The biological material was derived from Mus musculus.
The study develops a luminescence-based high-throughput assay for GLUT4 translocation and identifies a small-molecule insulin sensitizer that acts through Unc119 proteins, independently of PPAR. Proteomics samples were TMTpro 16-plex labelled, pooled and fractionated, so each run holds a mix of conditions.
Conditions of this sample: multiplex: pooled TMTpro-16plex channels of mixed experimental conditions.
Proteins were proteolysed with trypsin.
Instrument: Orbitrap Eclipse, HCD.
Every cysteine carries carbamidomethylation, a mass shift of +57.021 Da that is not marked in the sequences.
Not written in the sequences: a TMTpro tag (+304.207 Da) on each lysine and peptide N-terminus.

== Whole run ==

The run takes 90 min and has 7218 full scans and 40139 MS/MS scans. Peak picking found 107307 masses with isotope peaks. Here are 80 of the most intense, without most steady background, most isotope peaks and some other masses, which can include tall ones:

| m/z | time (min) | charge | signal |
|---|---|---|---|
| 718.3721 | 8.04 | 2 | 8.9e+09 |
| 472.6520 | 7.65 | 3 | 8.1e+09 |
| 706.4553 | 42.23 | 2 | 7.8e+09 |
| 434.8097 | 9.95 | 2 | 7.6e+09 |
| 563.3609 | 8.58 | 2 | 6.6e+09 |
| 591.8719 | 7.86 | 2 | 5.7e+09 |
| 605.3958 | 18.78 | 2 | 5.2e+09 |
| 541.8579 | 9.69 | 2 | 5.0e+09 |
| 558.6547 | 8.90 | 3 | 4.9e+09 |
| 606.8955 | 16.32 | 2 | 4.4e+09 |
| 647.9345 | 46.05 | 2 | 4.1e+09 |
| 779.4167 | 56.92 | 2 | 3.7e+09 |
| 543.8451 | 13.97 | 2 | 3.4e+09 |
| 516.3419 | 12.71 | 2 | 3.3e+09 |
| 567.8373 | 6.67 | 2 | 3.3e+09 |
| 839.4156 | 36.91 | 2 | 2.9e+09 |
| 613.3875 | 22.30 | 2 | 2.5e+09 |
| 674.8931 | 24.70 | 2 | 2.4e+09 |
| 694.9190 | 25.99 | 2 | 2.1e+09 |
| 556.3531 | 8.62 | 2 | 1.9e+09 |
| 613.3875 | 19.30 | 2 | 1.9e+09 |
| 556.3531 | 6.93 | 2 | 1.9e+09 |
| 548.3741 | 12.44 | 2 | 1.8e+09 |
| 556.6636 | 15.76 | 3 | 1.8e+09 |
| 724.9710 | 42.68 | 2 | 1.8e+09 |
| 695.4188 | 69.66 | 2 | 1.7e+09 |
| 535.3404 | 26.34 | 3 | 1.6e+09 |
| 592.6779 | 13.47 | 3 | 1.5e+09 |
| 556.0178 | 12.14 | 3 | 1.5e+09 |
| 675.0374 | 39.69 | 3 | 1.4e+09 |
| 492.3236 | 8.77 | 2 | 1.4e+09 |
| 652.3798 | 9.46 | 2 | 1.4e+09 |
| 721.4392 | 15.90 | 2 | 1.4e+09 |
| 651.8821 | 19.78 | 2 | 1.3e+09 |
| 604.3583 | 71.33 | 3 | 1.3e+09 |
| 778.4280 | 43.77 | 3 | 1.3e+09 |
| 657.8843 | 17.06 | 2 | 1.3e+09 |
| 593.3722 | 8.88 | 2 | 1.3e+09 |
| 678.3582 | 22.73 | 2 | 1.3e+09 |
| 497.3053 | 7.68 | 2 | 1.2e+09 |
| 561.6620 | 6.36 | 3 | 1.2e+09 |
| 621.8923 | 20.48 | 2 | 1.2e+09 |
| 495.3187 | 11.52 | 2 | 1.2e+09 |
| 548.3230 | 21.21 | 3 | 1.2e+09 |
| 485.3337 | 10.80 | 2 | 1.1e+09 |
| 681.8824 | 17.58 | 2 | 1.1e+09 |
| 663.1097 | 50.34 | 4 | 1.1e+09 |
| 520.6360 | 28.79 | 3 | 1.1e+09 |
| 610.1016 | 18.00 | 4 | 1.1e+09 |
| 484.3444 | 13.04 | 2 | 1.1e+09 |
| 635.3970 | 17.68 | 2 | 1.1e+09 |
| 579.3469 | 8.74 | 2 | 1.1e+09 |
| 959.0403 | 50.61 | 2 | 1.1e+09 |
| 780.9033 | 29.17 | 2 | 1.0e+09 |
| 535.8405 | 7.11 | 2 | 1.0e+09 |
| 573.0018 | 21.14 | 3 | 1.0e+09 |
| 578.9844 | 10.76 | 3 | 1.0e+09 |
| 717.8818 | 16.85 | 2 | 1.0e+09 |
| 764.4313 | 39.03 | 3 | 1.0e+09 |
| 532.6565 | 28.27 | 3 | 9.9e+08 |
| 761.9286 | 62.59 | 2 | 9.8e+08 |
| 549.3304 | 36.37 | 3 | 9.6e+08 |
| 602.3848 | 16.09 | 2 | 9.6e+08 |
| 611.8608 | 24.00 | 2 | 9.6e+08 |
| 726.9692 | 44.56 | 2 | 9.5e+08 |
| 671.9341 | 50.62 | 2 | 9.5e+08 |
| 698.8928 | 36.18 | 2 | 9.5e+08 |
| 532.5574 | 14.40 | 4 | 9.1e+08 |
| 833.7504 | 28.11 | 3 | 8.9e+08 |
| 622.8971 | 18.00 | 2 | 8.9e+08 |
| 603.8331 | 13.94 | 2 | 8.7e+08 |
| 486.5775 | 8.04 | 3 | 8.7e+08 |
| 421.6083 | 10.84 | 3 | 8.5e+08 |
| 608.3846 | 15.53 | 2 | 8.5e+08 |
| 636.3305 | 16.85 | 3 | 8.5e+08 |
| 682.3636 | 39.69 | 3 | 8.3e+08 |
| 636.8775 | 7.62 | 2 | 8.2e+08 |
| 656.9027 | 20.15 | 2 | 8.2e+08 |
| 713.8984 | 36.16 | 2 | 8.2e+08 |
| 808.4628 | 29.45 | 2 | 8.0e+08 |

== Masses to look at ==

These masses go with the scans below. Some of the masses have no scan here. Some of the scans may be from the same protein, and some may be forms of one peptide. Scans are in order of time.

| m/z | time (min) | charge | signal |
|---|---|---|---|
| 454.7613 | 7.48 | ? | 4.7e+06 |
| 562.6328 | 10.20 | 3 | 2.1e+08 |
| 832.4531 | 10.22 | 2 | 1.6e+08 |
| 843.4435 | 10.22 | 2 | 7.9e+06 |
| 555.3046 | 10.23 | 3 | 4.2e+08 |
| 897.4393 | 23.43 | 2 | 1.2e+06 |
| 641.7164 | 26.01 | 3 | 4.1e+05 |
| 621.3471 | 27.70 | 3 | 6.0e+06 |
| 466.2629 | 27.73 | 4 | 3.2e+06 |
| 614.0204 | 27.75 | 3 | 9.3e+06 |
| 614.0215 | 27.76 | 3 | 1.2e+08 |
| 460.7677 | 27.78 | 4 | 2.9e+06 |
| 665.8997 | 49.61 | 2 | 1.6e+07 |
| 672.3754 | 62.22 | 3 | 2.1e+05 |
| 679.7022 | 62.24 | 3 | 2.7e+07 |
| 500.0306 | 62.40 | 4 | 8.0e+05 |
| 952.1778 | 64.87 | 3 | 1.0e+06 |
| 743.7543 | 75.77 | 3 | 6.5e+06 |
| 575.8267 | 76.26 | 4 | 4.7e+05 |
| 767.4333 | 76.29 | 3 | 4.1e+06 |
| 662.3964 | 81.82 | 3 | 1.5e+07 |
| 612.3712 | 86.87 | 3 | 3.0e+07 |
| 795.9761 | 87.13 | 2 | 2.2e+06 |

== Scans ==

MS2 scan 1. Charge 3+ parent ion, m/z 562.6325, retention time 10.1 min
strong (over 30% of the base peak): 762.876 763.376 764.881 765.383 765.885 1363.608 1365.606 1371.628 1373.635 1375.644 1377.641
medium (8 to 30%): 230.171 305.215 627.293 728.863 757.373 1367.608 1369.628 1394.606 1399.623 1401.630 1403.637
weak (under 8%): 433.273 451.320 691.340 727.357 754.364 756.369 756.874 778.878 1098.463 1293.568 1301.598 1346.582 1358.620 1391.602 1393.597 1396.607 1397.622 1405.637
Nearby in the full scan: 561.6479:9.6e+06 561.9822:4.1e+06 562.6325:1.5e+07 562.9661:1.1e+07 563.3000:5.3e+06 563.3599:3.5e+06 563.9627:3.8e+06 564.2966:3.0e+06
Marked peaks: no assignments
Possible identities: not identified

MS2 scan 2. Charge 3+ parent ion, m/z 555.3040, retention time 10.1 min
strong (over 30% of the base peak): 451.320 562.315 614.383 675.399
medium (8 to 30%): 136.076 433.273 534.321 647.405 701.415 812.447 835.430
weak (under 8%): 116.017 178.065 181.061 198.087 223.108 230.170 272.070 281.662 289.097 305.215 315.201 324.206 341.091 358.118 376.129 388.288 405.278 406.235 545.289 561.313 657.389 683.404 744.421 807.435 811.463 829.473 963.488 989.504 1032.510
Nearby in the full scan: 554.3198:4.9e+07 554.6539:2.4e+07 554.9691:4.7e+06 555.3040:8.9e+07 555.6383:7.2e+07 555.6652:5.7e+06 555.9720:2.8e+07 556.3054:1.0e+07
Marked peaks: y1 451.32, y2 614.38, y3 701.42, y4 829.47, y5 989.50, b1 433.27, b2 562.32, b3 675.40, b4 835.43, b5 963.49, y3-18 683.40, y4-18 811.46, y4-17 812.45, y4-18^2+ 406.24, b2-17 545.29, b3-18 657.39, b6-18 1032.51, a1 405.28, a2 534.32, a3 647.41, a4 807.44, int CQ 289.10, int CQS-18 358.12, int CQS 376.13, immonium Y 136.08, cleaved tag 305.22
Possible identities:
- QEICQSYK (prob. 99%)

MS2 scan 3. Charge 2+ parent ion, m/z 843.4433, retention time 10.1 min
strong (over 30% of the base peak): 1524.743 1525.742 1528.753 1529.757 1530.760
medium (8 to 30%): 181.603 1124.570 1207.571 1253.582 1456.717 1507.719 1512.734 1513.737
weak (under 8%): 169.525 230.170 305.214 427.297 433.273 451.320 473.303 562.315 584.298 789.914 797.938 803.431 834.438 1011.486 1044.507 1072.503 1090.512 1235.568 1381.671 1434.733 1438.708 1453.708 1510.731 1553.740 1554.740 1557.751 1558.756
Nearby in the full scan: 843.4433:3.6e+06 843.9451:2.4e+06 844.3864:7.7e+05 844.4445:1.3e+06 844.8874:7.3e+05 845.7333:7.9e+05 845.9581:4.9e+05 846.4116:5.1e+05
Marked peaks: no assignments
Possible identities: unassigned

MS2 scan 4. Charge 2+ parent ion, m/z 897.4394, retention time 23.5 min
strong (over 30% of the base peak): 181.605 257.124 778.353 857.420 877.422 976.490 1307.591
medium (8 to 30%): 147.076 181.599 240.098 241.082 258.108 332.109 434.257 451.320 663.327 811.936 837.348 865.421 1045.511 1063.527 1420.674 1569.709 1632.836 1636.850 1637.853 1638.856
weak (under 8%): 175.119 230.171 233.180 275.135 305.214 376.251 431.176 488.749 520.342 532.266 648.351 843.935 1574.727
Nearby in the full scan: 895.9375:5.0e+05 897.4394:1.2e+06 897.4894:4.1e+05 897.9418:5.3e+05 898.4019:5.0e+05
Marked peaks: y1 147.08, y2 275.14, b1 434.26, b3 663.33, b4 778.35, b5 877.42, b6 976.49, b7 1063.53, b9 1307.59, b10 1420.67, y2-18 257.12, y2-17 258.11, b7-18 1045.51, int SED 332.11, int VSED 431.18, cleaved tag 305.21
Possible identities:
- ENDDVVSEDLVQQ (prob. 99%)

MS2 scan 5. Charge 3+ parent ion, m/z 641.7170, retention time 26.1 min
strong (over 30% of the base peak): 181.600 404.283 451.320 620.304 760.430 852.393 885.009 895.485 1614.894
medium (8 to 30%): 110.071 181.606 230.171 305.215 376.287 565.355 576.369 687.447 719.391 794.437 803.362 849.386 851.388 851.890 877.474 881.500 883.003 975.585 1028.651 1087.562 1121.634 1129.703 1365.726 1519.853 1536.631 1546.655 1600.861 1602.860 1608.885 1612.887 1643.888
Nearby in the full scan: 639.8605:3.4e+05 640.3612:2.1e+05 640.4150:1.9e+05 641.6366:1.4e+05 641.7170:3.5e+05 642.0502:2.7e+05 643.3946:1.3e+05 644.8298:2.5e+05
Marked peaks: y1 451.32, y6 1028.65, y7 1129.70, y7^2+ 565.36, y10 1519.85, y10^2+ 760.43, b1 404.28, b4 794.44, b5 895.49, y3-17 687.45, b5-18 877.47, a1 376.29, cleaved tag 305.22
Possible identities:
- VFNETPINPRK (prob. 55%)

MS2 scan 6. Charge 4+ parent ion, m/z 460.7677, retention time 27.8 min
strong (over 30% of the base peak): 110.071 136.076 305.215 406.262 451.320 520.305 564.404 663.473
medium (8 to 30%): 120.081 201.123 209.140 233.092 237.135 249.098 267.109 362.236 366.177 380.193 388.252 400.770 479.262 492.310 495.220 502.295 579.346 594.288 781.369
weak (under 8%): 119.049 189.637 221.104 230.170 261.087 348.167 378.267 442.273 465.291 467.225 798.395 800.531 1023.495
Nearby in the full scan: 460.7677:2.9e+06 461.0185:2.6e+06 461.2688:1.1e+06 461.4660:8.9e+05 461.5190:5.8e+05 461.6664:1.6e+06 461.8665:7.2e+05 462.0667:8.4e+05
Marked peaks: y1 451.32, y2 564.40, y3 663.47, y4 800.53, y4^2+ 400.77, y5^2+ 465.29, y7^2+ 579.35, b1 406.26, b2 520.31, b4 798.40, b2-18 502.30, b4-17 781.37, b6-17 1023.50, a1 378.27, a2 492.31, int HV-28 209.14, int HV 237.14, int EH-18 249.10, int EH 267.11, int EHV-18 348.17, int EHV 366.18, int IEH 380.19, int IEHV 479.26, int DIEH 495.22, immonium H 110.07, immonium Y 136.08, cleaved tag 305.22
Possible identities:
- TNYDIEHVIK (prob. 99%)

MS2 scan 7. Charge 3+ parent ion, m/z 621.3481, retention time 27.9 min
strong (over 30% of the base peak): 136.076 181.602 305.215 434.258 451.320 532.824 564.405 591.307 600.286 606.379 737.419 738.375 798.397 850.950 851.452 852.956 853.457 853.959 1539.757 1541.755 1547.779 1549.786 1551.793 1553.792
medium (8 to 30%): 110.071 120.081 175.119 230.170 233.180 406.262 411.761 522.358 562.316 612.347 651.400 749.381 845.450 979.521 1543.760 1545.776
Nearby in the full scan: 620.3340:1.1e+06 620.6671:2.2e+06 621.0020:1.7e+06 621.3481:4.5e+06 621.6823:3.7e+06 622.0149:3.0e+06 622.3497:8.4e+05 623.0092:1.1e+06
Compared with scan 6, the neutral mass is about 21.98 Da heavier. The peaks in common include that scan's b1, b4, y1 and y2.
Marked peaks: y1 451.32, y2 564.41, y6^2+ 532.82, b1 406.26, b4 798.40, b7^2+ 600.29, immonium H 110.07, immonium Y 136.08, cleaved tag 305.22
Possible identities:
- TNYDIEHVIK + a sodium ion in place of a proton (+21.982 Da) (site open) (prob. 90%)

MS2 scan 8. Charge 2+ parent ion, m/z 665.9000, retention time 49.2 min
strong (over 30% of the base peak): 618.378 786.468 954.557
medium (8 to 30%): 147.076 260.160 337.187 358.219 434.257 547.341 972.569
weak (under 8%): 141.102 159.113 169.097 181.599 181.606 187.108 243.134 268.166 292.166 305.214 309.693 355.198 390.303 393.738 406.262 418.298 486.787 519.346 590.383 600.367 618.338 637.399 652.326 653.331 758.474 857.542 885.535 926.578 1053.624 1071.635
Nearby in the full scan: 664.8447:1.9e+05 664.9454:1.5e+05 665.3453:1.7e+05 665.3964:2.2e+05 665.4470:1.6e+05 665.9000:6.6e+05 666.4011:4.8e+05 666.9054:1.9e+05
Marked peaks: y1 147.08, y2 260.16, b1 434.26, b2 547.34, b3 618.38, b5 786.47, b6 885.54, b7 972.57, b8 1071.64, y2-17 243.13, b3-18 600.37, b7-18 954.56, b8-18 1053.62, a1 406.26, a2 519.35, a3 590.38, a5 758.47, a6 857.54, int AP-28 141.10, int VS-28 159.11, int AP 169.10, int VS 187.11, int PAV 268.17, int PAVS 355.20, cleaved tag 305.21
Possible identities:
- ELAPAVSVLQ (prob. 99%)

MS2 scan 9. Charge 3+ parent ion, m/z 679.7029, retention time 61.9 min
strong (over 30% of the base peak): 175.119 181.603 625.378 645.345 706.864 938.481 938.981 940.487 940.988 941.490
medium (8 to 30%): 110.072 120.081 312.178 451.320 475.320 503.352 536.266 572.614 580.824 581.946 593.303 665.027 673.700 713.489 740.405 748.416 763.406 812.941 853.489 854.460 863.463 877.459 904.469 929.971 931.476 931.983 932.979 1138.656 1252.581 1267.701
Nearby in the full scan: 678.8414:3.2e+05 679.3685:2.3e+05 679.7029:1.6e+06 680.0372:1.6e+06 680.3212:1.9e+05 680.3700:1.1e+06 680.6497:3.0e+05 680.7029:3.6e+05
Marked peaks: no assignments
Possible identities: unidentified

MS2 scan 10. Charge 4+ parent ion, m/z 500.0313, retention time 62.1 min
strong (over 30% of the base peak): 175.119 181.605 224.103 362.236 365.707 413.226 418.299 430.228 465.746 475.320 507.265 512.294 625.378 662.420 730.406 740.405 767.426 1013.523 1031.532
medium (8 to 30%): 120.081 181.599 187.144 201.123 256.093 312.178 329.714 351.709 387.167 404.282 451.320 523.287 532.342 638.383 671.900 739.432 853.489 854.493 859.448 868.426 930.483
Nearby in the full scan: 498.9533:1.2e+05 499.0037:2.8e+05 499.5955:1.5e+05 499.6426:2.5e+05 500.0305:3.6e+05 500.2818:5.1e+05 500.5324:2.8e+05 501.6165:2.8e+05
Marked peaks: y1 175.12, y2 312.18, y3 413.23, y4 512.29, y5 625.38, y6 740.41, y7 853.49, b1 362.24, b2 475.32, b3 532.34, b5 730.41, b6 859.45, b7 930.48, b8 1031.53, b8-18 1013.52, int VT 201.12, int GT(-18.01)D 256.09, y7 isotope 854.49
Possible identities:
- GIGT(-18.01)DEATIIDIVTHR (prob. 55%)
- GIGTD(-18.01)EATIIDIVTHR (prob. 30%)

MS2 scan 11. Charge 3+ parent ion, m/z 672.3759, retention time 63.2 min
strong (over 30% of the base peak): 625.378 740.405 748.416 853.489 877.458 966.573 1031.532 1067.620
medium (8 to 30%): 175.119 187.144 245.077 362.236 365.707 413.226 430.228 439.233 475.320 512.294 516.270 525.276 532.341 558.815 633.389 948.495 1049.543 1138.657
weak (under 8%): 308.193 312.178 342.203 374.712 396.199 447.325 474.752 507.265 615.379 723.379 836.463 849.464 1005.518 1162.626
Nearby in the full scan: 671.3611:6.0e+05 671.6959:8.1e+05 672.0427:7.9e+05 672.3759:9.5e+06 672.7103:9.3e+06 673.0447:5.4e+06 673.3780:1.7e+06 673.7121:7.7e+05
Marked peaks: y1 175.12, y2 312.18, y3 413.23, y4 512.29, y5 625.38, y6 740.41, y7 853.49, y8 966.57, y9 1067.62, y10 1138.66, b1 362.24, b2 475.32, b3 532.34, b4 633.39, b5 748.42, b6 877.46, b7 948.50, b8 1049.54, b9 1162.63, y3-17 396.20, y6-17 723.38, y7-17 836.46, b4-18 615.38, b8-18 1031.53, a2 447.33, a6 849.46, int DE 245.08, int IID 342.20
Possible identities:
- GIGTDEATIIDIVTHR (prob. 99%)

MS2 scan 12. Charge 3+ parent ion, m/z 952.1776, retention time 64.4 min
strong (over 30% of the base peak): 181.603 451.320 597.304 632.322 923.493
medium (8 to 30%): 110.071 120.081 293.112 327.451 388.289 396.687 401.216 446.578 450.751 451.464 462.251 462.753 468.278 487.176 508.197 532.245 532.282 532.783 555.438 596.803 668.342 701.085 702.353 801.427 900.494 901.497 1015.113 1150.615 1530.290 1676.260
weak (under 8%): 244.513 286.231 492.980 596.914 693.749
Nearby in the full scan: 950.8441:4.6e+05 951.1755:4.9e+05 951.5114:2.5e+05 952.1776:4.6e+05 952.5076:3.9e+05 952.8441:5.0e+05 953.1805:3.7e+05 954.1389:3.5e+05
Marked peaks: y1 451.32, y6 923.49, y6^2+ 462.25, y8 1150.62, b3 702.35, b4 801.43, b4^2+ 401.22, b5 900.49, b5^2+ 450.75, b6^2+ 532.28, b7^2+ 596.80, b8^2+ 632.32, int YE 293.11, immonium H 110.07, b7^2+ isotope 597.30
Possible identities:
- HEMVVYEAASAIVNLPGCSAK (prob. 90%)

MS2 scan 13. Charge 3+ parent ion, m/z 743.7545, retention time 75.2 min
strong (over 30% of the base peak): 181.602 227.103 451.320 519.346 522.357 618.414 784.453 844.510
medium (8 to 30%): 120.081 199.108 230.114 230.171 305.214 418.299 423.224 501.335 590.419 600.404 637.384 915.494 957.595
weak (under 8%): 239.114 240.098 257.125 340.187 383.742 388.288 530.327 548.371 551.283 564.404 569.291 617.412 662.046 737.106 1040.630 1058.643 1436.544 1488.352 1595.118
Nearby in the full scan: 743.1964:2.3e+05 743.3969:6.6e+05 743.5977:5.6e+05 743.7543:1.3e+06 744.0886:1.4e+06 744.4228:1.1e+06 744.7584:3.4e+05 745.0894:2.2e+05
Marked peaks: y1 451.32, y2 522.36, y3 637.38, y4 784.45, y5 915.49, b1 418.30, b2 519.35, b3 618.41, b5 844.51, b6 957.60, b7 1058.64, b2-18 501.34, b3-18 600.40, b7-18 1040.63, a3 590.42, int PE-28 199.11, int PE 227.10, int TQ 230.11, int QQ 257.13, int PEL 340.19, int PELTQ 569.29, immonium F 120.08, cleaved tag 305.21
Possible identities:
- LTVPELTQQMFDAK (prob. 99%)

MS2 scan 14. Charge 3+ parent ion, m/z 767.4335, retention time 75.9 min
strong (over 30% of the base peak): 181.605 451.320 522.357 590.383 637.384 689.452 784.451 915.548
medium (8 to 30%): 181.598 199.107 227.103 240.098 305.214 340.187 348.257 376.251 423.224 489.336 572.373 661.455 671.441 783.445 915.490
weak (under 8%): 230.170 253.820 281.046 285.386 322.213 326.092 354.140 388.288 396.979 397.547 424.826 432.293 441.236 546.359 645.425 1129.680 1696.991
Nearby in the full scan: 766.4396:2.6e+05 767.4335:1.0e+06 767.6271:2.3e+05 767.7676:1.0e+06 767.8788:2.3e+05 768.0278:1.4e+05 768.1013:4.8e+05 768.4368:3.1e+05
Relative to scan 13, the neutral mass is about 71.04 Da heavier. Recurring here: that scan's y1, y2, y3, y4 and y5. Moved by the same mass: that scan's b1 to 489.34 (b2 here), b2 to 590.38 (b3 here), b3 to 689.45 (b4 here), b5 to 915.55 (b6 here), b7 to 1129.68 (b8 here).
Marked peaks: y1 451.32, y2 522.36, y3 637.38, y4 784.45, y5 915.49, b1 376.25, b2 489.34, b3 590.38, b4 689.45, b6 915.55, b8 1129.68, b3-18 572.37, b4-18 671.44, a1 348.26, a4 661.46, int PE-28 199.11, int PE 227.10, int PEL 340.19, int PELT 441.24, cleaved tag 305.21
Possible identities:
- ALTVPELTQQMFDAK (prob. 99%)

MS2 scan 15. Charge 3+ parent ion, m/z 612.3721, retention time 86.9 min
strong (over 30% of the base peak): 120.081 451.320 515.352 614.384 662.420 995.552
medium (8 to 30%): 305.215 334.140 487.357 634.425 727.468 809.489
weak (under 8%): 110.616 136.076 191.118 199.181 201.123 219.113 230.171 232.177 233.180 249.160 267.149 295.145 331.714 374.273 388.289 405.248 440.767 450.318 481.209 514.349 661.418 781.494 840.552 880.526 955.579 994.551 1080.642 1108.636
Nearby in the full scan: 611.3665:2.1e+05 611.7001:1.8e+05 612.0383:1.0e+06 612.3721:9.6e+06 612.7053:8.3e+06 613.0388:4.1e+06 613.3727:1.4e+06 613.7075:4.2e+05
Marked peaks: y1 451.32, y2 614.38, y3 727.47, y4 840.55, y5 955.58, b2 515.35, b3 662.42, b4 809.49, b5 880.53, b6 995.55, b7 1108.64, a1 374.27, a2 487.36, a3 634.43, a4 781.49, a7 1080.64, int FA-28 191.12, int FA 219.11, int FF-28 267.15, int FF 295.15, int FAD 334.14, int FFAD 481.21, immonium F 120.08, immonium Y 136.08, cleaved tag 305.22
Possible identities:
- PLFFADILYK (prob. 99%)

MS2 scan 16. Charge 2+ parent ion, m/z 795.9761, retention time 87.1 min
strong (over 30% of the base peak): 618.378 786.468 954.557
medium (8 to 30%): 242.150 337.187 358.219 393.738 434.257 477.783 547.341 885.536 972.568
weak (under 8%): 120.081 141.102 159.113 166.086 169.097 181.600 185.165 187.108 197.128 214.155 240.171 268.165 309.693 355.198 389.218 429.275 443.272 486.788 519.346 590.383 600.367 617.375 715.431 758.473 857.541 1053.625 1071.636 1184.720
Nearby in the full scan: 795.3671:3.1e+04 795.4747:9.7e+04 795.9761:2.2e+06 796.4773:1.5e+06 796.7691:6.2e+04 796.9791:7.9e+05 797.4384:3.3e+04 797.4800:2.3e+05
Against scan 8, this peptide measures about 260.15 Da heavier. The peaks in common include that scan's b1, b2, b3, b5, b6, b7 and b8.
Marked peaks: y1 166.09, b1 434.26, b2 547.34, b3 618.38, b4 715.43, b5 786.47, b6 885.54, b7 972.57, b8 1071.64, b9 1184.72, y3-18 389.22, b3-18 600.37, b7-18 954.56, b8-18 1053.63, a2 519.35, a3 590.38, a5 758.47, a6 857.54, int AP-28 141.10, int VS-28 159.11, int AP 169.10, int VS 187.11, int LQ-28 214.16, int LQ 242.15, int PAV 268.17, int PAVS 355.20, immonium F 120.08
Possible identities:
- ELAPAVSVLQLF (prob. 99%)

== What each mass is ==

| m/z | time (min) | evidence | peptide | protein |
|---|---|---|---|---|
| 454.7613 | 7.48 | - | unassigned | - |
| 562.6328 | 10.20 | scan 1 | unassigned | - |
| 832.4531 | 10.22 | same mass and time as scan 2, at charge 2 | QEICQSYK | a variant or close relative of Anxa6 |
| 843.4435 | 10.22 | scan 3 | unassigned | - |
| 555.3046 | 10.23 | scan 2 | QEICQSYK | a variant or close relative of Anxa6 |
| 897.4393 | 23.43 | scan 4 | ENDDVVSEDLVQQ | Anxa6 |
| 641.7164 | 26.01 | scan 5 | VFNETPINPRK (uncertain) | Copg1, if the peptide is right |
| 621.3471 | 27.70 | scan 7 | TNYDIEHVIK with a sodium ion in place of a proton (+21.982 Da); the site is not settled | Anxa6 |
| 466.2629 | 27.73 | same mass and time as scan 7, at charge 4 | TNYDIEHVIK with a sodium ion in place of a proton (+21.982 Da); the site is not settled | Anxa6 |
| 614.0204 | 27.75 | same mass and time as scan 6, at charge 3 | TNYDIEHVIK | Anxa6 |
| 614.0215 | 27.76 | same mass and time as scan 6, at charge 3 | TNYDIEHVIK | Anxa6 |
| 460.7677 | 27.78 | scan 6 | TNYDIEHVIK | Anxa6 |
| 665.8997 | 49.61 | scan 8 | ELAPAVSVLQ | Copg1 (or a close relative) |
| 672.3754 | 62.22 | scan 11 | GIGTDEATIIDIVTHR | Anxa6 |
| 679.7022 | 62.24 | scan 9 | unassigned | - |
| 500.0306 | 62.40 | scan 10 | GIGT(-18.01)DEATIIDIVTHR (site uncertain) | Anxa6 |
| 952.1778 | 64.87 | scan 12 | HEMVVYEAASAIVNLPGCSAK | Copg1 |
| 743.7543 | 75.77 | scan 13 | LTVPELTQQMFDAK | Tubb4a (or a close relative) |
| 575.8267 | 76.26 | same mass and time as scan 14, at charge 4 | ALTVPELTQQMFDAK | Tubb4a (or a close relative) |
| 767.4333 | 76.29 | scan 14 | ALTVPELTQQMFDAK | Tubb4a (or a close relative) |
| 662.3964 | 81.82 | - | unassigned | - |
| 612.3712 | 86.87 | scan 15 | PLFFADILYK | a variant or close relative of Anxa6 |
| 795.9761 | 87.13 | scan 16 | ELAPAVSVLQLF | Copg1 (or a close relative) |

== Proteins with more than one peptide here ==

- Scans 2, 4, 6, 7, 10, 11 and 15: 5 peptides of Annexin A6 (Anxa6, P14824) or of its close relatives.
- Scans 8, 12 and 16: 3 peptides of Coatomer subunit gamma-1 (Copg1, Q9QZE5). These scans cover residues 263-295 of its 874 residues. 2 of the peptides could also come from a close relative. Scan 5 may belong here too.
- Scans 13 and 14: 2 peptides of Tubulin beta-4A chain (Tubb4a, Q9D6F9). These scans cover residues 283-297 of its 444 residues. Each could also come from a close relative.